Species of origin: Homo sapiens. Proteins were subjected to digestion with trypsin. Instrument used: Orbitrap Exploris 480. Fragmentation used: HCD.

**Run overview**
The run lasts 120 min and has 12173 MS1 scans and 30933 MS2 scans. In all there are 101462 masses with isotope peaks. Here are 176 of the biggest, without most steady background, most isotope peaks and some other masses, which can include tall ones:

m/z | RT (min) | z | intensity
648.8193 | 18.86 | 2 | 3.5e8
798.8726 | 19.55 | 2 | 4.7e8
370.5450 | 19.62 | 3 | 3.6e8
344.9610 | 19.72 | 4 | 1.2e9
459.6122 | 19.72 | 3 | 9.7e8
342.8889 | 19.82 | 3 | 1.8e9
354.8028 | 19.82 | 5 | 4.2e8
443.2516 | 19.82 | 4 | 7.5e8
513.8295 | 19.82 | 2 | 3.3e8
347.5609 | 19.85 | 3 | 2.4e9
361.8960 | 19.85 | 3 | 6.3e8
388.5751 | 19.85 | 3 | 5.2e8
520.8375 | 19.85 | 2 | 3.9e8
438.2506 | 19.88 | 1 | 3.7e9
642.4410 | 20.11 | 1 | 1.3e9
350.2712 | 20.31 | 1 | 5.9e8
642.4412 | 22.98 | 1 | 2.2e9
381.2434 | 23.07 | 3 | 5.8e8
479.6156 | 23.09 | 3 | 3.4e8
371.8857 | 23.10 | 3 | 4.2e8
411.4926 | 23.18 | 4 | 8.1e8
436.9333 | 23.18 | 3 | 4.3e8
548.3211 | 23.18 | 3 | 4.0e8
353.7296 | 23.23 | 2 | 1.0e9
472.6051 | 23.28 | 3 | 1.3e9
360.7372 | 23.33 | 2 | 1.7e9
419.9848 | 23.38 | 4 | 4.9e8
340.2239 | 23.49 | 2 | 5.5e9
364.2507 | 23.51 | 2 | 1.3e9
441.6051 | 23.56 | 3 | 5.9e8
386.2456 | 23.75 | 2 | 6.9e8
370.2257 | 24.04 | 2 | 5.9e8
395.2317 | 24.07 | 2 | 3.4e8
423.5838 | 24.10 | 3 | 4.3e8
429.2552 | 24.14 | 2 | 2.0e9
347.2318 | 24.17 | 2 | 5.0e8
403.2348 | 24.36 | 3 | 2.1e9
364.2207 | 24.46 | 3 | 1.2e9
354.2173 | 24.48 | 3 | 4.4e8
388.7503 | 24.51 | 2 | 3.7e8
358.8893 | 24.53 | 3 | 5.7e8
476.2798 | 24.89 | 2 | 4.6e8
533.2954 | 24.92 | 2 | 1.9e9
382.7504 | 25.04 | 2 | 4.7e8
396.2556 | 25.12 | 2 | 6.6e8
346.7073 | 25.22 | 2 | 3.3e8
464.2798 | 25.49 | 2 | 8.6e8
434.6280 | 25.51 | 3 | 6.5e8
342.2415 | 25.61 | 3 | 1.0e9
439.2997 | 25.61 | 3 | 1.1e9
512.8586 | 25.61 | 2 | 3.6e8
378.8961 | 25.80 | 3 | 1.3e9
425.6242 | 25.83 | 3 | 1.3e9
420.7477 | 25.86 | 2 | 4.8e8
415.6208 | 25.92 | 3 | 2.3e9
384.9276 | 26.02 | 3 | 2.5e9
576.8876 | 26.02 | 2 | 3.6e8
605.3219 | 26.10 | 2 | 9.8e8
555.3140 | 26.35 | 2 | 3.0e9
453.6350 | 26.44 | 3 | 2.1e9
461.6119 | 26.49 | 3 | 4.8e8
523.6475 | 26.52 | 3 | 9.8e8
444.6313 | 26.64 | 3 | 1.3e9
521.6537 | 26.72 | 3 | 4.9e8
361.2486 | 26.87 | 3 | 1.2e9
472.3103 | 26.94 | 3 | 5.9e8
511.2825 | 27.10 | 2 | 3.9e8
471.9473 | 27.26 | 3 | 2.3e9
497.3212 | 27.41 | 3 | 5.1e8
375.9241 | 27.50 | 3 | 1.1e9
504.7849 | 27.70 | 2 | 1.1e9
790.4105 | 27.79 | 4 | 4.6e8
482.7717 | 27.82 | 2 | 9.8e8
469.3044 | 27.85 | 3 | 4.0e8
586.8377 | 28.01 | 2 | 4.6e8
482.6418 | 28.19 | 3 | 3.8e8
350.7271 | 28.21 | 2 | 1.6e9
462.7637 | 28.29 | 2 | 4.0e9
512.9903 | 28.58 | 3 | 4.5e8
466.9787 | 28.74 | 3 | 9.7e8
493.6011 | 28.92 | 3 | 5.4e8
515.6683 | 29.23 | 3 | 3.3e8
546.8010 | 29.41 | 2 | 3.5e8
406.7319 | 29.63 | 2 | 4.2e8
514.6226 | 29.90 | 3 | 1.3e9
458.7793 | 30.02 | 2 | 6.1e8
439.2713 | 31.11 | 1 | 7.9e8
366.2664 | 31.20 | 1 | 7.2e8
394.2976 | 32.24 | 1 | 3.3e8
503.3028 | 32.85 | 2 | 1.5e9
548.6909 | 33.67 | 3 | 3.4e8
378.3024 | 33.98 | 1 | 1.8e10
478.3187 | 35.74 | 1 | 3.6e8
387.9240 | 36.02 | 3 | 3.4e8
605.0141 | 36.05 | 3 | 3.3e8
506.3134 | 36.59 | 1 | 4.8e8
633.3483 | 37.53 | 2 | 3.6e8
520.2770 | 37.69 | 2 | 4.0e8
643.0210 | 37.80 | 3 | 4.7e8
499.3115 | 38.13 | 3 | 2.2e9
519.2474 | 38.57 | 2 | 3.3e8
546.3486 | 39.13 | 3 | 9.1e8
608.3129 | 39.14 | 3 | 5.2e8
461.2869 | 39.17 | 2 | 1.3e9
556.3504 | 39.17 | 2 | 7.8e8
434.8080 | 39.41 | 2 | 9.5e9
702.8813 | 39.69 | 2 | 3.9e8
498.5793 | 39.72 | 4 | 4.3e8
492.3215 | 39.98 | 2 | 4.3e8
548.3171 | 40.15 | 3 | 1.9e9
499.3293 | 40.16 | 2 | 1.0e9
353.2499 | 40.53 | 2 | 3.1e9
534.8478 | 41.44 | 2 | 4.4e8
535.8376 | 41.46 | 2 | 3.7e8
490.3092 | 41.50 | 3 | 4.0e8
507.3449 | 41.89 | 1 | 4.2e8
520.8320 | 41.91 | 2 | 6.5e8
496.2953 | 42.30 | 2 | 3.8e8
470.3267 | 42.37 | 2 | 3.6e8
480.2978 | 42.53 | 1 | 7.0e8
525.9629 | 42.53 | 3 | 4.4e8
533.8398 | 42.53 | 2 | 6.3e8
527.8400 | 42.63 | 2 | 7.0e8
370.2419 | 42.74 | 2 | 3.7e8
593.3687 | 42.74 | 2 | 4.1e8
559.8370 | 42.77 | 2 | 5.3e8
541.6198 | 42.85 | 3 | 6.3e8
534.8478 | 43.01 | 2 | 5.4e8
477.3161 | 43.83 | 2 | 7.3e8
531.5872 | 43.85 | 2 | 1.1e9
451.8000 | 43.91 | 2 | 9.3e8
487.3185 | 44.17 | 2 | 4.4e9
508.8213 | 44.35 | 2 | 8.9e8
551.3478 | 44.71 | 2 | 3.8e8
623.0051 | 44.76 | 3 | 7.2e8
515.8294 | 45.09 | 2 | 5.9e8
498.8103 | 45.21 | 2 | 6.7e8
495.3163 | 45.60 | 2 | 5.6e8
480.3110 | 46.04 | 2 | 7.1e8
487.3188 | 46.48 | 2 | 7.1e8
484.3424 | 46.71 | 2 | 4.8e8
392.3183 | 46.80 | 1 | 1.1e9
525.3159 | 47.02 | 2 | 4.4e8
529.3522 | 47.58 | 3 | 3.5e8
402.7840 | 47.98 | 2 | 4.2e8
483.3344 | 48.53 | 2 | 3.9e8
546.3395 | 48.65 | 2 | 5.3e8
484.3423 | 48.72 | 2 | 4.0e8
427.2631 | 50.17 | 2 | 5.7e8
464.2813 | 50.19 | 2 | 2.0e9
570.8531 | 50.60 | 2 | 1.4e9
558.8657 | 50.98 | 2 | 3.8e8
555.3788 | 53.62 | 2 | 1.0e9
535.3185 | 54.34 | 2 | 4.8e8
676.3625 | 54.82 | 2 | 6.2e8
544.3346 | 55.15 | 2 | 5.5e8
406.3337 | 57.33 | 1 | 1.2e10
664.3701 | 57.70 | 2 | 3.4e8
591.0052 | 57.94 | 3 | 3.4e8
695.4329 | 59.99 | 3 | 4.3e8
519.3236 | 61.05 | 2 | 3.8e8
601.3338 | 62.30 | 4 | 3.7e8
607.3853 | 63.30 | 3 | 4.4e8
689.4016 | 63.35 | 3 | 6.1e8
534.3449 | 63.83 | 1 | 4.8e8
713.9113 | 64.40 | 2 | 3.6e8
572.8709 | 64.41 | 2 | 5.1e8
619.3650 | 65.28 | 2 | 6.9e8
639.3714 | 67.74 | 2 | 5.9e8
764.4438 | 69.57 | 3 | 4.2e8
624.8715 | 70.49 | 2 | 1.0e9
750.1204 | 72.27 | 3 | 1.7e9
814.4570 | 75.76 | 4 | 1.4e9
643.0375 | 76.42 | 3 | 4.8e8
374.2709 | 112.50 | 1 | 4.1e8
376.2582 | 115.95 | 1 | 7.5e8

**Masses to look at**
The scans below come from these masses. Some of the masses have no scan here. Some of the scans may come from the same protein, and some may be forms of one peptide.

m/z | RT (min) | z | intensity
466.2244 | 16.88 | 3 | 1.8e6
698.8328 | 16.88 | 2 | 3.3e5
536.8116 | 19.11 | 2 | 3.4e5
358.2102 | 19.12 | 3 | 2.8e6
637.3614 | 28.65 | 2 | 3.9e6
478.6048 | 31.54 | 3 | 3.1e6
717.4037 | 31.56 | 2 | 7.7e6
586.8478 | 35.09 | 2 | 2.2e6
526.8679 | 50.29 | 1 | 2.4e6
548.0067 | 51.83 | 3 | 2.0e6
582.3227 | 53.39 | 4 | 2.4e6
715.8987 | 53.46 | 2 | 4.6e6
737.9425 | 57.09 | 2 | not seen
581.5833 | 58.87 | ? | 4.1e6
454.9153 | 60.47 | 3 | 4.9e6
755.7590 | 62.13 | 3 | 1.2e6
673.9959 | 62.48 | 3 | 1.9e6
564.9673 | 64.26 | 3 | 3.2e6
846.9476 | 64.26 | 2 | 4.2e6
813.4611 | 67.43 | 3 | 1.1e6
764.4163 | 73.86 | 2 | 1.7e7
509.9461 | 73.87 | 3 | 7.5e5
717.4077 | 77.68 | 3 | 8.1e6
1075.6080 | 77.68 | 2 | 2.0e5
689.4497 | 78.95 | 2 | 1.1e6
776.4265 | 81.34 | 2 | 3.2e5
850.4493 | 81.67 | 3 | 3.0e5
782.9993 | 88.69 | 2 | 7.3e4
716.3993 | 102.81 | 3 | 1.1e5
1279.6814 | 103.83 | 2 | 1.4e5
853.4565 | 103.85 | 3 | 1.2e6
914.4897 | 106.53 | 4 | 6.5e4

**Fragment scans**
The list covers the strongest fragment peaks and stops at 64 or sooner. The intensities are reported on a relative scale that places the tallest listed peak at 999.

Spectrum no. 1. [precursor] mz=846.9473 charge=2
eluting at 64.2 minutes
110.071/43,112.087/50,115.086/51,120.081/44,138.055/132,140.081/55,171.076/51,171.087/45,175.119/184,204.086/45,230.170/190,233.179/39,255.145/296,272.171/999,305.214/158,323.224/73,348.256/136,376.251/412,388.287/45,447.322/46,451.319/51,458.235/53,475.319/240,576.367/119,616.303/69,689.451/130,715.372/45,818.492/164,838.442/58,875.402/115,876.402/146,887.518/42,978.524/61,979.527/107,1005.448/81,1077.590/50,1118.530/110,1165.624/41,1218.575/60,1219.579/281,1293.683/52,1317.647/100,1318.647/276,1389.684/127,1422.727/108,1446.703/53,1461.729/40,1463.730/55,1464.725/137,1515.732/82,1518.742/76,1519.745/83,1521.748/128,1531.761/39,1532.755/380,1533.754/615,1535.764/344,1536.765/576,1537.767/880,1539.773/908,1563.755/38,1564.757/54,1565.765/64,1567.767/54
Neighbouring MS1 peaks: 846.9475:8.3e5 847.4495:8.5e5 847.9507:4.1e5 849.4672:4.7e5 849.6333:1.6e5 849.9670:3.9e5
Possible peptides:
* (+304.21)-AVTLEC(+57.02)VSAGEPR - 0.99
Peak identities:
| m/z | ion |
|---|---|
| 112.087 | imm. R-17 |
| 175.119 | y1 |
| 255.145 | y2-17 |
| 272.171 | y2 |
| 305.214 | cleaved tag |
| 348.256 | a1 |
| 376.251 | b1 |
| 447.322 | a2 |
| 458.235 | y4 |
| 475.319 | b2 |
| 576.367 | b3 |
| 616.303 | y6 |
| 689.451 | b4 |
| 715.372 | y7 |
| 818.492 | b5 |
| 838.442 | parent-17(2+) |
| 875.402 | y8 |
| 978.524 | b6 |
| 1077.590 | b7 |
| 1218.575 | y11 |
| 1317.647 | y12 |

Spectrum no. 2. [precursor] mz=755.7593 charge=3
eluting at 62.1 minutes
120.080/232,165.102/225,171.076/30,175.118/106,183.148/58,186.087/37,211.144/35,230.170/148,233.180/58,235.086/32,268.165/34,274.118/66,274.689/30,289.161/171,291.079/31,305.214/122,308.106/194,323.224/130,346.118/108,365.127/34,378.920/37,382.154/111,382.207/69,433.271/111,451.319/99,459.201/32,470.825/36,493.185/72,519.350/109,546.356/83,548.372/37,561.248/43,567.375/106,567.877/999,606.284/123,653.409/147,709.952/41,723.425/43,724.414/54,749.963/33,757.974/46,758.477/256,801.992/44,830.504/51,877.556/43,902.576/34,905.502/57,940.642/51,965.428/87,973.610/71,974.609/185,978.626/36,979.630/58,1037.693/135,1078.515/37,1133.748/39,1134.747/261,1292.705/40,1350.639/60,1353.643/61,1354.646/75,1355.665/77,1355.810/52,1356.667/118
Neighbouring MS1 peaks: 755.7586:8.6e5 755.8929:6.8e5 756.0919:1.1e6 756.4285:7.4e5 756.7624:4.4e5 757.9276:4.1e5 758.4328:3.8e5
Possible peptides:
* FC(+57.02)GQLGSPLGNPPGK(+304.21)K(+304.21) - 0.99
Peak identities:
| m/z | ion |
|---|---|
| 120.080 | imm. F |
| 183.148 | internal PL-28 |
| 186.087 | internal GQ |
| 211.144 | internal PL |
| 268.165 | internal PLG |
| 305.214 | cleaved tag |
| 308.106 | b2 |
| 346.118 | internal C(+57.02)GQ |
| 365.127 | b3 |
| 382.207 | internal PLGN |
| 451.319 | y1 |
| 459.201 | internal C(+57.02)GQL |
| 470.825 | y3(2+) |
| 493.185 | b4 |
| 519.350 | y4(2+) |
| 567.877 | y5(2+) |
| 653.409 | y7(2+) |
| 709.952 | y8(2+) |
| 749.963 | y9-17(2+) |
| 758.477 | y9(2+) |
| 801.992 | y10(2+) |
| 830.504 | y11(2+) |
| 940.642 | y3 |
| 1037.693 | y4 |
| 1134.747 | y5 |

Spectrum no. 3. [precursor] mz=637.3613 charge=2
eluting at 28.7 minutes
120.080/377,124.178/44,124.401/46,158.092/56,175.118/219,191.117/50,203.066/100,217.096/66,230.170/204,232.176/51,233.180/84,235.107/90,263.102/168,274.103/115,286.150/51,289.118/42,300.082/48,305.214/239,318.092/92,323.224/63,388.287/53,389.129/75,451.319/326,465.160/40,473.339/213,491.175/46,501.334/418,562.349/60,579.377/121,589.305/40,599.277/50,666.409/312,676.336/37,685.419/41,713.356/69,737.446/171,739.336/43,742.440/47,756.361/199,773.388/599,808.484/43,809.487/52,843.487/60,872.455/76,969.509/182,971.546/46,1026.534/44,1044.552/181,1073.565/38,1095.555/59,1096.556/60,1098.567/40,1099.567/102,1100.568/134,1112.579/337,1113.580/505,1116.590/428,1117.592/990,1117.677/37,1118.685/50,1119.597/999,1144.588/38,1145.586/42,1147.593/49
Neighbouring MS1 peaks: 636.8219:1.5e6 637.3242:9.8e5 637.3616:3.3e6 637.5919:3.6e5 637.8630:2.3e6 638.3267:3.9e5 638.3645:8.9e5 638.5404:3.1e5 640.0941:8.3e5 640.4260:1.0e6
Possible peptides:
* (+304.21)-PVPSGTQQR - 0.99
Peak identities:
| m/z | ion |
|---|---|
| 158.092 | y1-17 |
| 175.118 | y1 |
| 286.150 | y2-17 |
| 305.214 | cleaved tag |
| 473.339 | a2 |
| 501.334 | b2 |
| 589.305 | y5 |
| 599.277 | internal PSGTQQ |
| 676.336 | y6 |
| 685.419 | b4 |
| 742.440 | b5 |
| 756.361 | y7-17 |
| 773.388 | y7 |
| 843.487 | b6 |
| 872.455 | y8 |
| 971.546 | b7 |

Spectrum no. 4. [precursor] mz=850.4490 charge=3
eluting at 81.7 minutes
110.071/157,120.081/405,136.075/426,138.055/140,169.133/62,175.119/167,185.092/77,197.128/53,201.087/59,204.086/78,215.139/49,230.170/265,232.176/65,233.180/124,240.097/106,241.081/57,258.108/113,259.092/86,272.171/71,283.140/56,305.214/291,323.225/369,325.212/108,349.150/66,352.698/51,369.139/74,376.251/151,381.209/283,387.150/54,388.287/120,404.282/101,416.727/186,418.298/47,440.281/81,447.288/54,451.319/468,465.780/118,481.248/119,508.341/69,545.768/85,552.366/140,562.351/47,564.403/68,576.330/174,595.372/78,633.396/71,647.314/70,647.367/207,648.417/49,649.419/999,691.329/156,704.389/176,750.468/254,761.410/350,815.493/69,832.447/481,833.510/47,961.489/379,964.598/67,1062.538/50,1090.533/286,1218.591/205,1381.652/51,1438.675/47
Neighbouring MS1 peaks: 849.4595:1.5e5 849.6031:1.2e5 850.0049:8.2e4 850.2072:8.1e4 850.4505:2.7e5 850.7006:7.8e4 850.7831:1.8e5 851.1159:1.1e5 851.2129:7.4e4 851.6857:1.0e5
Possible peptides:
* (+304.21)-AAEAGGAEEQYGFLTTPTK(+304.21) - 0.99
Peak identities:
| m/z | ion |
|---|---|
| 120.081 | imm. F |
| 136.075 | imm. Y |
| 197.128 | internal LT-18 |
| 201.087 | internal AE |
| 215.139 | internal LT |
| 240.097 | internal EQ-18 |
| 241.081 | internal EE-18 |
| 258.108 | internal EQ |
| 259.092 | internal EE |
| 305.214 | cleaved tag |
| 325.212 | y3(2+) |
| 349.150 | internal QYG |
| 369.139 | internal EEQ-18 |
| 376.251 | b1 |
| 387.150 | internal EEQ |
| 447.288 | b2 |
| 451.319 | y1 |
| 552.366 | y2 |
| 576.330 | b3 |
| 647.367 | b4 |
| 649.419 | y3 |
| 704.389 | b5 |
| 750.468 | y4 |
| 761.410 | b6 |
| 832.447 | b7 |
| 833.510 | y5-18 |
| 961.489 | b8 |
| 964.598 | y6 |
| 1062.538 | a9 |
| 1090.533 | b9 |
| 1218.591 | b10 |
| 1381.652 | b11 |
| 1438.675 | b12 |

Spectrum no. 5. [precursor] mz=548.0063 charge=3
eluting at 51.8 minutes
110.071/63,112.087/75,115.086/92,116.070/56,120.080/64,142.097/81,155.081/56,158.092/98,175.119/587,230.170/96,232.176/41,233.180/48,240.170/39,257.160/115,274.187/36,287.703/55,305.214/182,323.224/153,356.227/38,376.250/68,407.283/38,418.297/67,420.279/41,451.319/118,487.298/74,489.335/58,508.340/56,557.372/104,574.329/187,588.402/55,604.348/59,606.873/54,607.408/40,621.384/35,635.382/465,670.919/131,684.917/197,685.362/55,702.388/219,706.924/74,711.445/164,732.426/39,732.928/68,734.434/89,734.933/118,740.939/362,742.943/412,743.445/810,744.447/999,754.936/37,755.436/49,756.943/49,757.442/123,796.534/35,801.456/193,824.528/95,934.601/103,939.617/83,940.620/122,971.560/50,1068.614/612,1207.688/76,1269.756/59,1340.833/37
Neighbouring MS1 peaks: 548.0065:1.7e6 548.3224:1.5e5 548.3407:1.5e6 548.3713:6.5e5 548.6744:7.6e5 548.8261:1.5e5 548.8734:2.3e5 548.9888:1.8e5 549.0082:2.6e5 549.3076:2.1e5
Possible peptides:
* (+304.21)-LRPGIVQSGGVVR - 0.99
Peak identities:
| m/z | ion |
|---|---|
| 112.087 | imm. R-17 |
| 155.081 | internal PG |
| 158.092 | y1-17 |
| 175.119 | y1 |
| 257.160 | y2-17 |
| 274.187 | y2 |
| 287.703 | b2(2+) |
| 305.214 | cleaved tag |
| 356.227 | y3-17 |
| 418.297 | b1 |
| 487.298 | y5 |
| 557.372 | b2-17 |
| 574.329 | y6 |
| 604.348 | y12-17(2+) |
| 606.873 | b9(2+) |
| 635.382 | b10(2+) |
| 684.917 | b11(2+) |
| 685.362 | y7-17 |
| 702.388 | y7 |
| 711.445 | b4-17 |
| 801.456 | y8 |
| 824.528 | b5-17 |
| 940.620 | b6 |
| 971.560 | y10 |
| 1068.614 | y11 |
| 1207.688 | y12-17 |
| 1269.756 | b10 |

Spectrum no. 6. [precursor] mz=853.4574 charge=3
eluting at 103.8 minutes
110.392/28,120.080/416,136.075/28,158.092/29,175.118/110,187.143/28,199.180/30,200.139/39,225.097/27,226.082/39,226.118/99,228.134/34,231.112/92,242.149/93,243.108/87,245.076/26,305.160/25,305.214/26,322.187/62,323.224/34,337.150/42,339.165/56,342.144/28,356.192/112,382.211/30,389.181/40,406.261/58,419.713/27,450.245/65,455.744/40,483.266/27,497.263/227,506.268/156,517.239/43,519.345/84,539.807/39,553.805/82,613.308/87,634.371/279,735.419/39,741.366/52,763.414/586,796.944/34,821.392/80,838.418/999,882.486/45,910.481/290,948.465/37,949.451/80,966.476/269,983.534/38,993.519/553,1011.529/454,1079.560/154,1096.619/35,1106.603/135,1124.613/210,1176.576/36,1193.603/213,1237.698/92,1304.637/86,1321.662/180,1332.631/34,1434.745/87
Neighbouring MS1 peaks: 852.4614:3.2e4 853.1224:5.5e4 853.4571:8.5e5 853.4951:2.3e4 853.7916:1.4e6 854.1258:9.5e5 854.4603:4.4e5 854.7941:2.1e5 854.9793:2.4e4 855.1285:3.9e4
Possible peptides:
* (+304.21)-TLDEFTIIQNLQPQYQFR - 0.99
Peak identities:
| m/z | ion |
|---|---|
| 120.080 | imm. F |
| 136.075 | imm. Y |
| 158.092 | y1-17 |
| 175.118 | y1 |
| 200.139 | internal NL-28 |
| 226.118 | internal QP |
| 228.134 | internal NL |
| 242.149 | internal IQ |
| 243.108 | internal QN |
| 245.076 | internal DE |
| 305.160 | y2-17 |
| 305.214 | cleaved tag |
| 322.187 | y2 |
| 356.192 | internal IQN |
| 389.181 | internal PQY |
| 406.261 | b1 |
| 419.713 | y6(2+) |
| 450.245 | y3 |
| 517.239 | internal QPQY |
| 519.345 | b2 |
| 613.308 | y4 |
| 634.371 | b3 |
| 735.419 | a4 |
| 741.366 | y5 |
| 763.414 | b4 |
| 821.392 | y6-17 |
| 838.418 | y6 |
| 882.486 | a5 |
| 910.481 | b5 |
| 949.451 | y7-17 |
| 966.476 | y7 |
| 983.534 | a6 |
| 993.519 | b6-18 |
| 1011.529 | b6 |
| 1079.560 | y8 |
| 1096.619 | a7 |
| 1106.603 | b7-18 |
| 1124.613 | b7 |
| 1176.576 | y9-17 |
| 1193.603 | y9 |
| 1237.698 | b8 |
| 1304.637 | y10-17 |
| 1321.662 | y10 |
| 1434.745 | y11 |

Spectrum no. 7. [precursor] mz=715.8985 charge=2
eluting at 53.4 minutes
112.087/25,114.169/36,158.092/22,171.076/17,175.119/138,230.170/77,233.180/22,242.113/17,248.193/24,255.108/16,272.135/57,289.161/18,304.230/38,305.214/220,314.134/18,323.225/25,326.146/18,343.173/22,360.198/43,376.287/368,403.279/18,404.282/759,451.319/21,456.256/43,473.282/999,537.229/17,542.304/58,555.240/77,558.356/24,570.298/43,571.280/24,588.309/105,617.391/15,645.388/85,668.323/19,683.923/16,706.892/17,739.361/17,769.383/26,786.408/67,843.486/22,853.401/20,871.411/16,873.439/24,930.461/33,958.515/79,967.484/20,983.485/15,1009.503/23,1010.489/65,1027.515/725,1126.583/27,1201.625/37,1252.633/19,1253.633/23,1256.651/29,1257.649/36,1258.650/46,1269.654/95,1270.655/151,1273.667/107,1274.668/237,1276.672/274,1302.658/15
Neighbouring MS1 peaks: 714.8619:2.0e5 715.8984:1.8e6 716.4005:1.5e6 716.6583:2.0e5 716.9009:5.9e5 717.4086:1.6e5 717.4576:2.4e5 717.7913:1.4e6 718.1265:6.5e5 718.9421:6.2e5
Possible peptides:
* (+304.21)-VPGSPTN(+0.98)LANR - 0.99
Peak identities:
| m/z | ion |
|---|---|
| 112.087 | imm. R-17 |
| 158.092 | y1-17 |
| 175.119 | y1 |
| 242.113 | internal PGS |
| 272.135 | y2-17 |
| 289.161 | y2 |
| 305.214 | cleaved tag |
| 314.134 | internal PTN(+0.98) |
| 343.173 | y3-17 |
| 360.198 | y3 |
| 376.287 | a1 |
| 404.282 | b1 |
| 456.256 | y4-17 |
| 473.282 | y4 |
| 555.240 | internal PGSPTN(+0.98) |
| 558.356 | b3 |
| 571.280 | y5-17 |
| 588.309 | y5 |
| 617.391 | a4 |
| 645.388 | b4 |
| 706.892 | parent-18(2+) |
| 769.383 | y7-17 |
| 786.408 | y7 |
| 843.486 | b6 |
| 873.439 | y8 |
| 930.461 | y9 |
| 958.515 | b7 |
| 1009.503 | y10-18 |
| 1010.489 | y10-17 |
| 1027.515 | y10 |

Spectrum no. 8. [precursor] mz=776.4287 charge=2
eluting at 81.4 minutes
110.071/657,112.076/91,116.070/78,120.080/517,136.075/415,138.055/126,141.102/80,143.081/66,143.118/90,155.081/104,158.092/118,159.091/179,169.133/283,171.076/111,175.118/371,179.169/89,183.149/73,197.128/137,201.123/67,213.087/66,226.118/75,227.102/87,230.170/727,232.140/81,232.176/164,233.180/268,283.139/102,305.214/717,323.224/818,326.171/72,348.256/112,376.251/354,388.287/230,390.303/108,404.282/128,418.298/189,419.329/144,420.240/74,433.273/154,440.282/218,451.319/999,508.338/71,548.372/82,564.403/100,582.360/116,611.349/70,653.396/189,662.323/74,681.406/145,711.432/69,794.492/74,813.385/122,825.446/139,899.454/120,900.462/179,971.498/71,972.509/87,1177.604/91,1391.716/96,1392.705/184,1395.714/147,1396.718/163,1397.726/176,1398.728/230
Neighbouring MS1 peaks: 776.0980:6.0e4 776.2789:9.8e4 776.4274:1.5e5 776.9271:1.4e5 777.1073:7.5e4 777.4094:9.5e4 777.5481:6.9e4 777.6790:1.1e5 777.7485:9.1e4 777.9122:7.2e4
Possible peptides:
* (+304.21)-AGFFGDAMK(+304.21) - 0.99
Peak identities:
| m/z | ion |
|---|---|
| 120.080 | imm. F |
| 305.214 | cleaved tag |
| 348.256 | a1 |
| 376.251 | b1 |
| 433.273 | b2 |
| 451.319 | y1 |
| 582.360 | y2 |
| 653.396 | y3 |
| 825.446 | y5 |
| 899.454 | b6 |
| 972.509 | y6 |

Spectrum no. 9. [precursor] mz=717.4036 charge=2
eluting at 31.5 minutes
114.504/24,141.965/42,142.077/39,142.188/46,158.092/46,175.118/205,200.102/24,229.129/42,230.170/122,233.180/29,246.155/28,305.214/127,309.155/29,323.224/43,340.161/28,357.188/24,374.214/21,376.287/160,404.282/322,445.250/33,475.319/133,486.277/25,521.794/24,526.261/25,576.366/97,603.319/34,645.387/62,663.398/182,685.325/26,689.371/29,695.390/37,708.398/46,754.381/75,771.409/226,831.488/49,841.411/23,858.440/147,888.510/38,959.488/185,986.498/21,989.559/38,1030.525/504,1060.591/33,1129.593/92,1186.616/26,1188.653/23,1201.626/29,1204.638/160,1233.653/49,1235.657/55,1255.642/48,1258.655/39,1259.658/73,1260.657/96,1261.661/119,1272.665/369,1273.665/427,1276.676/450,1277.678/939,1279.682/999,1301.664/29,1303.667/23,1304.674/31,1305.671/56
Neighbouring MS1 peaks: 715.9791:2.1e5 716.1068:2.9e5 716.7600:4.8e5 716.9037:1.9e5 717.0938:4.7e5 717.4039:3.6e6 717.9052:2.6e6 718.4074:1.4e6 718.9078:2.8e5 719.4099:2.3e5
Possible peptides:
* (+304.21)-VATSPAGTAQAR - 0.99
Peak identities:
| m/z | ion |
|---|---|
| 158.092 | y1-17 |
| 175.118 | y1 |
| 229.129 | y2-17 |
| 246.155 | y2 |
| 305.214 | cleaved tag |
| 357.188 | y3-17 |
| 374.214 | y3 |
| 376.287 | a1 |
| 404.282 | b1 |
| 445.250 | y4 |
| 475.319 | b2 |
| 526.261 | internal PAGTAQ |
| 576.366 | b3 |
| 603.319 | y6 |
| 645.387 | b4-18 |
| 663.398 | b4 |
| 708.398 | parent-18(2+) |
| 754.381 | y8-17 |
| 771.409 | y8 |
| 831.488 | b6 |
| 841.411 | y9-17 |
| 858.440 | y9 |
| 888.510 | b7 |
| 959.488 | y10 |
| 989.559 | b8 |
| 1030.525 | y11 |
| 1060.591 | b9 |
| 1188.653 | b10 |

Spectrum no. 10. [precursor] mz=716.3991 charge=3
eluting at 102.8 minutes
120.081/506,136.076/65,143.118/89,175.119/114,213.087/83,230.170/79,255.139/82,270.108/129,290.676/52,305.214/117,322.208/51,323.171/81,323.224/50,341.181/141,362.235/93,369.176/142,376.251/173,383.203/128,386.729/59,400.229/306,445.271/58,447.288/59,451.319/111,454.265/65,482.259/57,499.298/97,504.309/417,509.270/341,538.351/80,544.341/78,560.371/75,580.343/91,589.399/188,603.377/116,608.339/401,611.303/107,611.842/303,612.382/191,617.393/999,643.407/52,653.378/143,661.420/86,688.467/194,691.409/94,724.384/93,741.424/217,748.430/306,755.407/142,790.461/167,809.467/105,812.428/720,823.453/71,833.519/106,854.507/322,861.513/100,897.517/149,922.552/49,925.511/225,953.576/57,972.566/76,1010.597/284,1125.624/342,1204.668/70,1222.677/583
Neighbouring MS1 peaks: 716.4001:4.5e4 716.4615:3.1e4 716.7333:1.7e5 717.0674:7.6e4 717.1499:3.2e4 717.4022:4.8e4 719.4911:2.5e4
Possible peptides:
* (+304.21)-GM(+15.99)VFGIPDGVLELVPQR - 0.99
Peak identities:
| m/z | ion |
|---|---|
| 120.081 | imm. F |
| 175.119 | y1 |
| 213.087 | internal PD |
| 270.108 | internal PDG |
| 305.214 | cleaved tag |
| 362.235 | b1 |
| 369.176 | internal PDGV |
| 383.203 | y3-17 |
| 400.229 | y3 |
| 445.271 | b2-64 |
| 482.259 | internal PDGVL |
| 499.298 | y4 |
| 509.270 | b2 |
| 544.341 | b3-64 |
| 580.343 | a3 |
| 608.339 | b3 |
| 611.303 | internal PDGVLE |
| 611.842 | y11(2+) |
| 612.382 | y5 |
| 691.409 | b4-64 |
| 741.424 | y6 |
| 748.430 | b5-64 |
| 755.407 | b4 |
| 812.428 | b5 |
| 854.507 | y7 |
| 861.513 | b6-64 |
| 897.517 | a6 |
| 925.511 | b6 |
| 953.576 | y8 |
| 1010.597 | y9 |
| 1125.624 | y10 |
| 1204.668 | y11-18 |
| 1222.677 | y11 |

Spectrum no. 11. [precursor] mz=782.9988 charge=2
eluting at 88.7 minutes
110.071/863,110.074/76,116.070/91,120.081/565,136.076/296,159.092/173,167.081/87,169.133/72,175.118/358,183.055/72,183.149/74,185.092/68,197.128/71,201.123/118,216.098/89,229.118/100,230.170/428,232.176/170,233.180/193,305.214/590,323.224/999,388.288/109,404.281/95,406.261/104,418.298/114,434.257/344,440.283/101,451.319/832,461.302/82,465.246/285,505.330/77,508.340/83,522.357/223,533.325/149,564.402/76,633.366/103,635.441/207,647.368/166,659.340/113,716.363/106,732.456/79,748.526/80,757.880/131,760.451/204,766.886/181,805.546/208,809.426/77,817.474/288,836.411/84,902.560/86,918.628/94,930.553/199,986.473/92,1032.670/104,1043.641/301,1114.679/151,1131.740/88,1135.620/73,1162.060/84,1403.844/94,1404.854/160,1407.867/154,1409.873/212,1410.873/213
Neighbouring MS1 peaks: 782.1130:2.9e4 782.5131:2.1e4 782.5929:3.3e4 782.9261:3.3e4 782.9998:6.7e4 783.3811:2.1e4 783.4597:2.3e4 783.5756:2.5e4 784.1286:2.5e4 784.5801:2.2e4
Possible peptides:
* (+304.21)-EVNLGLLAK(+304.21) - 0.99
Peak identities:
| m/z | ion |
|---|---|
| 305.214 | cleaved tag |
| 406.261 | a1 |
| 434.257 | b1 |
| 451.319 | y1 |
| 505.330 | a2 |
| 522.357 | y2 |
| 533.325 | b2 |
| 635.441 | y3 |
| 647.368 | b3 |
| 732.456 | a4 |
| 748.526 | y4 |
| 760.451 | b4 |
| 805.546 | y5 |
| 817.474 | b5 |
| 902.560 | a6 |
| 918.628 | y6 |
| 930.553 | b6 |
| 1032.670 | y7 |
| 1043.641 | b7 |
| 1114.679 | b8 |
| 1131.740 | y8 |

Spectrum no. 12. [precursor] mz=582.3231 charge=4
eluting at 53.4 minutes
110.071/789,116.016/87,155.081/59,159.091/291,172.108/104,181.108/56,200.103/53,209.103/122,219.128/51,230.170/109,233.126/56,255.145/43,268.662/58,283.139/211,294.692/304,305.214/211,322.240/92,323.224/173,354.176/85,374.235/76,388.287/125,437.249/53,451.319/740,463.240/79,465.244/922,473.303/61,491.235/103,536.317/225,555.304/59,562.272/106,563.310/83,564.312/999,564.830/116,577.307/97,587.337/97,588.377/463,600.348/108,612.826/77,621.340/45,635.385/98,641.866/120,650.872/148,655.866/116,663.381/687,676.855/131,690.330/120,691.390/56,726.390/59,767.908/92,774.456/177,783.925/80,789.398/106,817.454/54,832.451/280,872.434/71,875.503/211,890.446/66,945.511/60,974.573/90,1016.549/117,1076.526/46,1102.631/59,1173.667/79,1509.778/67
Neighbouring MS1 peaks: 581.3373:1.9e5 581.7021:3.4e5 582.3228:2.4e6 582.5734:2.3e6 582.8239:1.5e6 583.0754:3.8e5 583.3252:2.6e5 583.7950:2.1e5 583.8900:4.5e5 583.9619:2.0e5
Possible peptides:
* (+304.21)-C(+57.02)VVPGQAHAQVTWHK(+304.21) - 0.99
Peak identities:
| m/z | ion |
|---|---|
| 110.071 | imm. H |
| 155.081 | internal PG |
| 159.091 | imm. W |
| 172.108 | internal QA-28 |
| 181.108 | internal AH-28 |
| 200.103 | internal QA |
| 209.103 | internal AH |
| 283.139 | internal PGQ |
| 294.692 | y2(2+) |
| 305.214 | cleaved tag |
| 354.176 | internal PGQA |
| 437.249 | a1 |
| 451.319 | y1 |
| 465.244 | b1 |
| 491.235 | internal PGQAH |
| 536.317 | a2 |
| 555.304 | y12(3+) |
| 562.272 | internal PGQAHA |
| 564.312 | b2 |
| 577.307 | b8(2+) |
| 587.337 | y7(2+) |
| 588.377 | y2 |
| 612.826 | b9(2+) |
| 635.385 | a3 |
| 655.866 | y8(2+) |
| 663.381 | b3 |
| 676.855 | b10(2+) |
| 691.390 | y9(2+) |
| 726.390 | b11(2+) |
| 767.908 | b12-18(2+) |
| 774.456 | y3 |
| 783.925 | y11(2+) |
| 817.454 | b5 |
| 832.451 | y12(2+) |
| 875.503 | y4 |
| 945.511 | b6 |
| 974.573 | y5 |
| 1016.549 | b7 |
| 1102.631 | y6 |
| 1173.667 | y7 |

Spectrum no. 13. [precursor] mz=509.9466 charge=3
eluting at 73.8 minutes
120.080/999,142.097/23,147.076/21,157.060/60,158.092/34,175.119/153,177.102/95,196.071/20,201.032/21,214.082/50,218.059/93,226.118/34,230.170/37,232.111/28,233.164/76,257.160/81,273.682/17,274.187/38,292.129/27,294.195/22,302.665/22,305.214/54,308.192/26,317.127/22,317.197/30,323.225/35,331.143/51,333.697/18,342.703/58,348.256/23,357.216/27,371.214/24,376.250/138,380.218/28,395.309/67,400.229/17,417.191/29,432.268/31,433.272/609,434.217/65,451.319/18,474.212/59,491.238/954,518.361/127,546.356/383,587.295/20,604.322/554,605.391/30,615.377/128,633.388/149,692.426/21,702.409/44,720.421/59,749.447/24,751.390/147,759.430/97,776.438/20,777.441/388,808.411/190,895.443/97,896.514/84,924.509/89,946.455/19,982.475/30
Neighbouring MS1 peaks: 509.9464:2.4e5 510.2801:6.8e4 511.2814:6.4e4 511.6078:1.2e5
Possible peptides:
* (+304.21)-AGLSSGFIGC(+57.02)VR - 0.99
Peak identities:
| m/z | ion |
|---|---|
| 120.080 | imm. F |
| 158.092 | y1-17 |
| 175.119 | y1 |
| 218.059 | internal GC(+57.02) |
| 257.160 | y2-17 |
| 274.187 | y2 |
| 292.129 | internal SGF |
| 302.665 | y5(2+) |
| 305.214 | cleaved tag |
| 317.127 | internal GC(+57.02)V |
| 331.143 | internal IGC(+57.02) |
| 348.256 | a1 |
| 376.250 | b1 |
| 417.191 | y3-17 |
| 433.272 | b2 |
| 434.217 | y3 |
| 474.212 | y4-17 |
| 491.238 | y4 |
| 518.361 | a3 |
| 546.356 | b3 |
| 587.295 | y5-17 |
| 604.322 | y5 |
| 605.391 | a4 |
| 615.377 | b4-18 |
| 633.388 | b4 |
| 692.426 | a5 |
| 702.409 | b5-18 |
| 720.421 | b5 |
| 749.447 | a6 |
| 751.390 | y6 |
| 759.430 | b6-18 |
| 777.441 | b6 |
| 808.411 | y7 |
| 895.443 | y8 |
| 896.514 | a7 |
| 924.509 | b7 |
| 982.475 | y9 |

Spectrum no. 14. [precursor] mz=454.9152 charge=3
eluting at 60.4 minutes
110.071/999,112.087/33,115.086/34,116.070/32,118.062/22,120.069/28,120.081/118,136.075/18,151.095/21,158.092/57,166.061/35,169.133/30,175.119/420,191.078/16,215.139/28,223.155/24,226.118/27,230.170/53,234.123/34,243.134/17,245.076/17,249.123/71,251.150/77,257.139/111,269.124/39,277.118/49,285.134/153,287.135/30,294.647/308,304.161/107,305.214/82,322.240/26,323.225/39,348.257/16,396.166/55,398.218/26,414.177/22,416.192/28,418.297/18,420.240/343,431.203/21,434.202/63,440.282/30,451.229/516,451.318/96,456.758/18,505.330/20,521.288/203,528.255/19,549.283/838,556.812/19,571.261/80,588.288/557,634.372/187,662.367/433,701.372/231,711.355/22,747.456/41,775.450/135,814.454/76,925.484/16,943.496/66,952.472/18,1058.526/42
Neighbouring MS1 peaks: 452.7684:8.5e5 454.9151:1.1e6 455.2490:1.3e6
Possible peptides:
* (+304.21)-N(+0.98)ELLHFER - 0.99
Peak identities:
| m/z | ion |
|---|---|
| 110.071 | imm. H |
| 112.087 | imm. R-17 |
| 120.081 | imm. F |
| 158.092 | y1-17 |
| 175.119 | y1 |
| 215.139 | internal EL-28 |
| 223.155 | internal LH-28 |
| 226.118 | y3(2+) |
| 243.134 | internal EL |
| 249.123 | internal FE-28 |
| 251.150 | internal LH |
| 257.139 | internal HF-28 |
| 277.118 | internal FE |
| 285.134 | internal HF |
| 287.135 | y2-17 |
| 294.647 | y4(2+) |
| 304.161 | y2 |
| 305.214 | cleaved tag |
| 396.166 | internal HFE-18 |
| 398.218 | internal LHF |
| 414.177 | internal HFE |
| 420.240 | b1 |
| 434.202 | y3-17 |
| 451.229 | y3 |
| 456.758 | b5(2+) |
| 521.288 | a2 |
| 549.283 | b2 |
| 571.261 | y4-17 |
| 588.288 | y4 |
| 634.372 | a3 |
| 662.367 | b3 |
| 701.372 | y5 |
| 747.456 | a4 |
| 775.450 | b4 |
| 814.454 | y6 |
| 925.484 | y7-18 |
| 943.496 | y7 |

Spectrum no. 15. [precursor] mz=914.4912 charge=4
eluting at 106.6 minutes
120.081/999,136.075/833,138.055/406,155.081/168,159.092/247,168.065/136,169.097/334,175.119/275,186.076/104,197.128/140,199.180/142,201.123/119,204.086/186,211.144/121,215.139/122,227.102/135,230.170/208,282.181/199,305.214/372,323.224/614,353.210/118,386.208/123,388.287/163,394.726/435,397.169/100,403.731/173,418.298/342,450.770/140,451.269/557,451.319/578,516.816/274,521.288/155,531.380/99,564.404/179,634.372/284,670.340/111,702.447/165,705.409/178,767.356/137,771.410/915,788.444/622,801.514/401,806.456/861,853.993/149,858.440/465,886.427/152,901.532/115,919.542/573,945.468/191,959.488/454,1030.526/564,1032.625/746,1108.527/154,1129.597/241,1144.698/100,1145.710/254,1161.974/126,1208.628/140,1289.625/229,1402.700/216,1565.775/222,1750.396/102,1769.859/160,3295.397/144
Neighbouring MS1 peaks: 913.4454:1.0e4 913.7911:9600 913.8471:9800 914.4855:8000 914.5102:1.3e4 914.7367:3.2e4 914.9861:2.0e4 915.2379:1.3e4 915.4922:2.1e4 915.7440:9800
Relative to scan 9, the neutral mass is about 2221.14 Da heavier. Shared peaks include scan 9's y1, y8, y9, y10 and y11.
Possible peptides:
* (+304.21)-TDIATLLIPAITTADAGFYLC(+57.02)VATSPAGTAQAR - 0.99
Peak identities:
| m/z | ion |
|---|---|
| 120.081 | imm. F |
| 136.075 | imm. Y |
| 169.097 | internal PA |
| 175.119 | y1 |
| 197.128 | internal TL-18 |
| 211.144 | internal IP |
| 215.139 | internal TL |
| 282.181 | internal IPA |
| 305.214 | cleaved tag |
| 386.208 | y8(2+) |
| 521.288 | b2 |
| 634.372 | b3 |
| 705.409 | b4 |
| 771.410 | y8 |
| 788.444 | b5-18 |
| 806.456 | b5 |
| 858.440 | y9 |
| 901.532 | b6-18 |
| 919.542 | b6 |
| 959.488 | y10 |
| 1030.526 | y11 |
| 1032.625 | b7 |
| 1129.597 | y12 |
| 1145.710 | b8 |
| 1289.625 | y13 |
| 1402.700 | y14 |
| 1565.775 | y15 |
| 1769.859 | y17 |

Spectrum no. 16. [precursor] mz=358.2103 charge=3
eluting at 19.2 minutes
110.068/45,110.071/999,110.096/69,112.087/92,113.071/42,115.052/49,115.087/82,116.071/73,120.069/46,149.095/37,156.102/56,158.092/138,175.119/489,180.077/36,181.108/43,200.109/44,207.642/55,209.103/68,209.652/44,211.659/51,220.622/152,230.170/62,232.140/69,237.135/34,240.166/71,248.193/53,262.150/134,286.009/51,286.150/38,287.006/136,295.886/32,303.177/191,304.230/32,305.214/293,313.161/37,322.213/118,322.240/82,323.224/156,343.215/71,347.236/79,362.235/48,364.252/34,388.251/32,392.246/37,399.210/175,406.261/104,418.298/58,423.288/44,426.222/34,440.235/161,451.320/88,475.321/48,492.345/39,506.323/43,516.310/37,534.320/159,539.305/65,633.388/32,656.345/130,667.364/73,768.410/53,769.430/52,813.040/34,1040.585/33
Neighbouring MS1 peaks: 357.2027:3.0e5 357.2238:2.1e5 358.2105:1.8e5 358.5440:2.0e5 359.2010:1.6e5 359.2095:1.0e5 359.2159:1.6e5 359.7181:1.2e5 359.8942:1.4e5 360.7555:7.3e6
Possible peptides:
* (+304.21)-TQVHAGR - 0.99
Peak identities:
| m/z | ion |
|---|---|
| 110.071 | imm. H |
| 112.087 | imm. R-17 |
| 158.092 | y1-17 |
| 175.119 | y1 |
| 181.108 | internal HA-28 |
| 209.103 | internal HA |
| 220.622 | y4(2+) |
| 232.140 | y2 |
| 237.135 | internal VH |
| 286.150 | y3-17 |
| 303.177 | y3 |
| 305.214 | cleaved tag |
| 406.261 | b1 |
| 440.235 | y4 |
| 506.323 | a2 |
| 516.310 | b2-18 |
| 534.320 | b2 |
| 539.305 | y5 |
| 633.388 | b3 |
| 667.364 | y6 |

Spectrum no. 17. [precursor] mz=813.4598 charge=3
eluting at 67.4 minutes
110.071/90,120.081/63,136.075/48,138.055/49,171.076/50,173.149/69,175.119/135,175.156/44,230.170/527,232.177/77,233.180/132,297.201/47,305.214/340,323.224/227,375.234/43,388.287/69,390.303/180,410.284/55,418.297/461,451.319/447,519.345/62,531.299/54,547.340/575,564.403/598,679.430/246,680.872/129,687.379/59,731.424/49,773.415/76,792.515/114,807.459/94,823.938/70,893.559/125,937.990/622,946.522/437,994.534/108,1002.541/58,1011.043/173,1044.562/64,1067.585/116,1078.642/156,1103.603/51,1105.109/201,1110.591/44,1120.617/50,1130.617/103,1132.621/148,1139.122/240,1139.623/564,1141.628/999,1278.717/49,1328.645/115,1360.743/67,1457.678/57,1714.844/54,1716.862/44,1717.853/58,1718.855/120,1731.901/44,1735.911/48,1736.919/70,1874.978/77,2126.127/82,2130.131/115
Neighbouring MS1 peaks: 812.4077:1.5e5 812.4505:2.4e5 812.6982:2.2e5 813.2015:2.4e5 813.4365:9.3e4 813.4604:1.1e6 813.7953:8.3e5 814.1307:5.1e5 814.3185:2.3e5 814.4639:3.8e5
Possible peptides:
* (+304.21)-IEPSSSRVAEGQTLDLK(+304.21) - 0.99
Peak identities:
| m/z | ion |
|---|---|
| 305.214 | cleaved tag |
| 390.303 | a1 |
| 418.297 | b1 |
| 451.319 | y1 |
| 519.345 | a2 |
| 531.299 | b7(2+) |
| 547.340 | b2 |
| 564.403 | y2 |
| 679.430 | y3 |
| 680.872 | b10(2+) |
| 731.424 | b4 |
| 773.415 | b12(2+) |
| 792.515 | y4 |
| 807.459 | parent-18(3+) |
| 823.938 | b13(2+) |
| 893.559 | y5 |
| 937.990 | b15(2+) |
| 946.522 | y15(2+) |
| 994.534 | b16(2+) |
| 1011.043 | y16(2+) |
| 1044.562 | b7-17 |
| 1078.642 | y7 |
| 1278.717 | y9 |
| 1360.743 | b10 |
| 1874.978 | b15 |

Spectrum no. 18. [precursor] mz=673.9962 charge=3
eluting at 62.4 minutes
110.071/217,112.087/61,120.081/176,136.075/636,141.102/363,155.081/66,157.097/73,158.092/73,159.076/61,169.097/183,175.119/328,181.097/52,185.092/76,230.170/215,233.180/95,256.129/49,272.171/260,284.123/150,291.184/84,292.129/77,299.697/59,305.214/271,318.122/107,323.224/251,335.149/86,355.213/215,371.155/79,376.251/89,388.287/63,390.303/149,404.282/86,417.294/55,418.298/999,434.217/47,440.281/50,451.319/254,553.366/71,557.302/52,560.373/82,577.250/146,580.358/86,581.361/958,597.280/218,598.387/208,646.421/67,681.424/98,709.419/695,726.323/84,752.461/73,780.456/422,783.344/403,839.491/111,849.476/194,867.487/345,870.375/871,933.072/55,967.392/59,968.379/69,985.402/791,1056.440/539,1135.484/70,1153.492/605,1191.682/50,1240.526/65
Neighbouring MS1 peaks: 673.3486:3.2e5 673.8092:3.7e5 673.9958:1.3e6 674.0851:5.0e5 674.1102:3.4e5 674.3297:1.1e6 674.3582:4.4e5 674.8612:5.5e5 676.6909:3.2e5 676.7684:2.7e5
Possible peptides:
* (+304.21)-LYQASPADSGEYVC(+57.02)R - 0.99
Peak identities:
| m/z | ion |
|---|---|
| 112.087 | imm. R-17 |
| 136.075 | imm. Y |
| 141.102 | internal PA-28 |
| 157.097 | internal SP-28 |
| 158.092 | y1-17 |
| 159.076 | internal AS |
| 169.097 | internal PA |
| 175.119 | y1 |
| 185.092 | internal SP |
| 256.129 | internal ASP |
| 284.123 | internal PAD |
| 292.129 | internal YQ |
| 305.214 | cleaved tag |
| 318.122 | y2-17 |
| 335.149 | y2 |
| 371.155 | internal SPAD |
| 390.303 | a1 |
| 418.298 | b1 |
| 434.217 | y3 |
| 553.366 | a2 |
| 577.250 | y10(2+) |
| 581.361 | b2 |
| 597.280 | y4 |
| 681.424 | a3 |
| 709.419 | b3 |
| 726.323 | y5 |
| 752.461 | a4 |
| 780.456 | b4 |
| 783.344 | y6 |
| 839.491 | a5 |
| 849.476 | b5-18 |
| 867.487 | b5 |
| 870.375 | y7 |
| 967.392 | y8-18 |
| 968.379 | y8-17 |
| 985.402 | y8 |
| 1056.440 | y9 |
| 1135.484 | y10-18 |
| 1153.492 | y10 |
| 1240.526 | y11 |

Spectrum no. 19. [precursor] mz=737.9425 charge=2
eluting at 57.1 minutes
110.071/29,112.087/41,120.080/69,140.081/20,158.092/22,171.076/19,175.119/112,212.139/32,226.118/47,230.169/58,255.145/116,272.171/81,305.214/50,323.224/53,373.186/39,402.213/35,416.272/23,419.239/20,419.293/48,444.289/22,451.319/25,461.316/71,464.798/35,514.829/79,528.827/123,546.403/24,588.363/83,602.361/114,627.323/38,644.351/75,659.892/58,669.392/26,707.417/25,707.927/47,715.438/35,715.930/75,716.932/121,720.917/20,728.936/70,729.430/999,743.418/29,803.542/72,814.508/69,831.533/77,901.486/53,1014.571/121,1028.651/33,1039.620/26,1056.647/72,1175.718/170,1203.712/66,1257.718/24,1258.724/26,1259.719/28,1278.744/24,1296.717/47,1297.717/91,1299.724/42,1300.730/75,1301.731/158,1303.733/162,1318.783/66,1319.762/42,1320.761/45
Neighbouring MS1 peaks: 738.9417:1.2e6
Possible peptides:
* (+304.21)-RLGTVPQFPR - 0.99
Peak identities:
| m/z | ion |
|---|---|
| 112.087 | imm. R-17 |
| 120.080 | imm. F |
| 158.092 | y1-17 |
| 175.119 | y1 |
| 226.118 | internal PQ |
| 255.145 | y2-17 |
| 272.171 | y2 |
| 305.214 | cleaved tag |
| 373.186 | internal PQF |
| 402.213 | y3-17 |
| 416.272 | b5(2+) |
| 419.239 | y3 |
| 461.316 | b1 |
| 464.798 | b6(2+) |
| 528.827 | b7(2+) |
| 546.403 | a2 |
| 602.361 | b8(2+) |
| 627.323 | y5-17 |
| 644.351 | y5 |
| 715.438 | b4-17 |
| 728.936 | parent-18(2+) |
| 729.430 | parent-17(2+) |
| 743.418 | y6 |
| 803.542 | a5 |
| 814.508 | b5-17 |
| 831.533 | b5 |
| 901.486 | y8 |
| 1014.571 | y9 |
| 1028.651 | a7 |
| 1039.620 | b7-17 |
| 1056.647 | b7 |
| 1175.718 | a8 |
| 1203.712 | b8 |

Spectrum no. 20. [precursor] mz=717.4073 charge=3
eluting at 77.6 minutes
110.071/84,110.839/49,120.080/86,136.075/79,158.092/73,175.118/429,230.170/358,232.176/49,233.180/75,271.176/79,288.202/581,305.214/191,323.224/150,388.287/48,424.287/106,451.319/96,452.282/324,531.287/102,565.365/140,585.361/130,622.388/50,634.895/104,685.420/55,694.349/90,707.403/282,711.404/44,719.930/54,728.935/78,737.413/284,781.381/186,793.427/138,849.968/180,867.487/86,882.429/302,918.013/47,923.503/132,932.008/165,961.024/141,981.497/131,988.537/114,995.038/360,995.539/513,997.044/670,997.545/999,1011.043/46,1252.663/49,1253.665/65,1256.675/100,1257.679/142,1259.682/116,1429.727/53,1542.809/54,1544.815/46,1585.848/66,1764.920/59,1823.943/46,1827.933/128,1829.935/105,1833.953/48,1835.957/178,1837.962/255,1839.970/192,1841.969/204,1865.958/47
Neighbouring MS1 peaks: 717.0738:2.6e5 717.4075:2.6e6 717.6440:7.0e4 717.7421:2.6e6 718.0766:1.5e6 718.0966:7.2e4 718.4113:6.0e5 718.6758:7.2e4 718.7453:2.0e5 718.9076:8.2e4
Possible peptides:
* (+304.21)-FLGDK(+304.21)VTSYGGELR - 0.99
Peak identities:
| m/z | ion |
|---|---|
| 120.080 | imm. F |
| 136.075 | imm. Y |
| 158.092 | y1-17 |
| 175.118 | y1 |
| 271.176 | y2-17 |
| 288.202 | y2 |
| 305.214 | cleaved tag |
| 424.287 | a1 |
| 452.282 | b1 |
| 531.287 | y5 |
| 565.365 | b2 |
| 585.361 | b5(2+) |
| 622.388 | b3 |
| 634.895 | b6(2+) |
| 685.420 | b7(2+) |
| 694.349 | y6 |
| 707.403 | y10(2+) |
| 711.404 | parent-18(3+) |
| 719.930 | b8-18(2+) |
| 728.935 | b8(2+) |
| 737.413 | b4 |
| 781.381 | y7 |
| 793.427 | y12(2+) |
| 849.968 | y13(2+) |
| 867.487 | b11(2+) |
| 882.429 | y8 |
| 923.503 | b12-17(2+) |
| 932.008 | b12(2+) |
| 981.497 | y9 |
| 1585.848 | y12 |

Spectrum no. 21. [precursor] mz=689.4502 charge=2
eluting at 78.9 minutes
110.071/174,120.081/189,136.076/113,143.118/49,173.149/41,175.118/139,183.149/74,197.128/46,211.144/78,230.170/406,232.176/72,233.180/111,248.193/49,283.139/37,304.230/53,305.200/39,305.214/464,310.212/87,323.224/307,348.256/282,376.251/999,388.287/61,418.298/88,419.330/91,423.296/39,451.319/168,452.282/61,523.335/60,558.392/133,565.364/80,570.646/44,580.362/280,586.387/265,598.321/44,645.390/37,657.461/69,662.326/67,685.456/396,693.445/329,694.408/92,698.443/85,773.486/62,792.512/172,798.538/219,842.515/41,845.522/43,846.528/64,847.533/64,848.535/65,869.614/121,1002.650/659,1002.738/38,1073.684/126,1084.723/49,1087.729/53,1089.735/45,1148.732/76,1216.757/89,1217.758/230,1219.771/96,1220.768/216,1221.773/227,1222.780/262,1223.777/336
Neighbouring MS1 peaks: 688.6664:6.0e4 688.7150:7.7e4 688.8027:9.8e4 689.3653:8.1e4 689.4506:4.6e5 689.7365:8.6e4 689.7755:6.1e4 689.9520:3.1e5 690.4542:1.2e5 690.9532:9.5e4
Possible peptides:
* (+304.21)-APLVLEK(+304.21) - 0.60
Peak identities:
| m/z | ion |
|---|---|
| 183.149 | internal PL-28 |
| 211.144 | internal PL |
| 305.214 | cleaved tag |
| 310.212 | internal PLV |
| 348.256 | a1 |
| 376.251 | b1 |
| 423.296 | internal PLVL |
| 451.319 | y1 |
| 558.392 | a3 |
| 580.362 | y2 |
| 586.387 | b3 |
| 657.461 | a4 |
| 685.456 | b4 |
| 693.445 | y3 |
| 792.512 | y4 |
| 798.538 | b5 |
| 1002.650 | y6 |

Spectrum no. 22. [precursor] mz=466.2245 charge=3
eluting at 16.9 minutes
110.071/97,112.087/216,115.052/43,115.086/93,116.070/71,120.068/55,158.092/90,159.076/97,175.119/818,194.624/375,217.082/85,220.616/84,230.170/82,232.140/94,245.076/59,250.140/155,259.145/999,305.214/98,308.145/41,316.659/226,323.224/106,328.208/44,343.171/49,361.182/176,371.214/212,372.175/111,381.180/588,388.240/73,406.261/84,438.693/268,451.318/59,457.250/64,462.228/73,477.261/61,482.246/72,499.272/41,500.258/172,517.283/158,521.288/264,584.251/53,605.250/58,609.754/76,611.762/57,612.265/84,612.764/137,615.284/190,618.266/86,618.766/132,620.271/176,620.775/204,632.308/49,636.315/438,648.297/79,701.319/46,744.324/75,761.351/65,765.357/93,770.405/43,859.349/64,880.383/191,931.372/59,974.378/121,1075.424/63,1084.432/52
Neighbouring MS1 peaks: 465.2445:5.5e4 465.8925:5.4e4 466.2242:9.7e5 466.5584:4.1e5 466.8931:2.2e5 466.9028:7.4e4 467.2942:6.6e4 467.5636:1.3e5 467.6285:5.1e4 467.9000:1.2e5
Possible peptides:
* (+304.21)-TDDEDEGRR - 0.99
Peak identities:
| m/z | ion |
|---|---|
| 112.087 | imm. R-17 |
| 158.092 | y1-17 |
| 175.119 | y1 |
| 194.624 | y3(2+) |
| 217.082 | internal DE-28 |
| 245.076 | internal DE |
| 250.140 | y4-18(2+) |
| 259.145 | y4(2+) |
| 305.214 | cleaved tag |
| 308.145 | y5-17(2+) |
| 316.659 | y5(2+) |
| 343.171 | internal EGR |
| 371.214 | y3-17 |
| 372.175 | y6-18(2+) |
| 381.180 | y6(2+) |
| 388.240 | y3 |
| 406.261 | b1 |
| 438.693 | y7(2+) |
| 499.272 | y4-18 |
| 500.258 | y4-17 |
| 517.283 | y4 |
| 521.288 | b2 |
| 615.284 | y5-17 |
| 632.308 | y5 |
| 636.315 | b3 |
| 744.324 | y6-17 |
| 761.351 | y6 |
| 765.357 | b4 |
| 859.349 | y7-17 |
| 880.383 | b5 |
| 974.378 | y8-17 |

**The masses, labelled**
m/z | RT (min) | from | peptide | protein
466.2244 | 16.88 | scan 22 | (+304.21)-TDDEDEGRR | FARP1
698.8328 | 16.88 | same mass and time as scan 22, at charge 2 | (+304.21)-TDDEDEGRR | FARP1
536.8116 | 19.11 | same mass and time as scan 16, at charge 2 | (+304.21)-TQVHAGR | HSPG2
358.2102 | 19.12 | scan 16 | (+304.21)-TQVHAGR | HSPG2
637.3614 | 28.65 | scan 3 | (+304.21)-PVPSGTQQR | HSPG2
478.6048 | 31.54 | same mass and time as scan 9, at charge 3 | (+304.21)-VATSPAGTAQAR | HSPG2
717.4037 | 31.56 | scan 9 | (+304.21)-VATSPAGTAQAR | HSPG2
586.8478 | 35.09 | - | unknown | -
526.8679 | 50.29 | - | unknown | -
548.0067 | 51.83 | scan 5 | (+304.21)-LRPGIVQSGGVVR | HSPG2
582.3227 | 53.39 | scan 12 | (+304.21)-C(+57.02)VVPGQAHAQVTWHK(+304.21) | HSPG2
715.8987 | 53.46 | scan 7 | (+304.21)-VPGSPTN(+0.98)LANR | HSPG2
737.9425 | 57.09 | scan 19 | (+304.21)-RLGTVPQFPR | HSPG2
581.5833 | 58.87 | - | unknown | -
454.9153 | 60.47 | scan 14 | (+304.21)-N(+0.98)ELLHFER | HSPG2
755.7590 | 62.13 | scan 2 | FC(+57.02)GQLGSPLGNPPGK(+304.21)K(+304.21) | C1R
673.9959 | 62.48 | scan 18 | (+304.21)-LYQASPADSGEYVC(+57.02)R | HSPG2
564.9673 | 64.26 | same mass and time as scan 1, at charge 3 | (+304.21)-AVTLEC(+57.02)VSAGEPR | HSPG2
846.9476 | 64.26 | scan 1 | (+304.21)-AVTLEC(+57.02)VSAGEPR | HSPG2
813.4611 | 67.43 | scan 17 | (+304.21)-IEPSSSRVAEGQTLDLK(+304.21) | HSPG2
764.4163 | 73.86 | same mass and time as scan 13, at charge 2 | (+304.21)-AGLSSGFIGC(+57.02)VR | HSPG2
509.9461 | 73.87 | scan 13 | (+304.21)-AGLSSGFIGC(+57.02)VR | HSPG2
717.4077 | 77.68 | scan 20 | (+304.21)-FLGDK(+304.21)VTSYGGELR | HSPG2
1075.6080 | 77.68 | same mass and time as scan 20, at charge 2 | (+304.21)-FLGDK(+304.21)VTSYGGELR | HSPG2
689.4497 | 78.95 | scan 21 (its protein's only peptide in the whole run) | (+304.21)-APLVLEK(+304.21) (uncertain) | TDRD10, if the peptide is right (rests on one peptide)
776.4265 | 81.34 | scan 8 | (+304.21)-AGFFGDAMK(+304.21) | HSPG2
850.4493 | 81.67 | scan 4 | (+304.21)-AAEAGGAEEQYGFLTTPTK(+304.21) | MAP1B
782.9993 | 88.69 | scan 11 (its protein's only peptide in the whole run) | (+304.21)-EVNLGLLAK(+304.21) | PARP4 (rests on one peptide)
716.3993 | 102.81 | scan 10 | (+304.21)-GM(+15.99)VFGIPDGVLELVPQR | HSPG2
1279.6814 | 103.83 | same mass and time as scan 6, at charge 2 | (+304.21)-TLDEFTIIQNLQPQYQFR | C1R
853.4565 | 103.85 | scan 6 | (+304.21)-TLDEFTIIQNLQPQYQFR | C1R
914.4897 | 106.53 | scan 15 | (+304.21)-TDIATLLIPAITTADAGFYLC(+57.02)VATSPAGTAQAR | HSPG2

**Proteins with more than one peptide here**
- Scans 1, 3, 5, 7, 8, 9, 10, 12, 13, 14, 15, 16, 17, 18, 19 and 20: 16 peptides of Basement membrane-specific heparan sulfate proteoglycan core protein (HSPG2, P98160). These scans cover residues 188-197, 486-502, 797-805, 997-1010, 1717-1725, 1965-1971, 2005-2037, 2173-2187, 2394-2408, 2831-2847, 3129-3141, 3347-3354, 3529-3541, 3709-3719 and 3810-3821 of its 4391 residues.
- Scans 2 and 6: 2 peptides of Complement C1r subcomponent (C1R, P00736). These scans cover residues 88-103 and 314-331 of its 705 residues.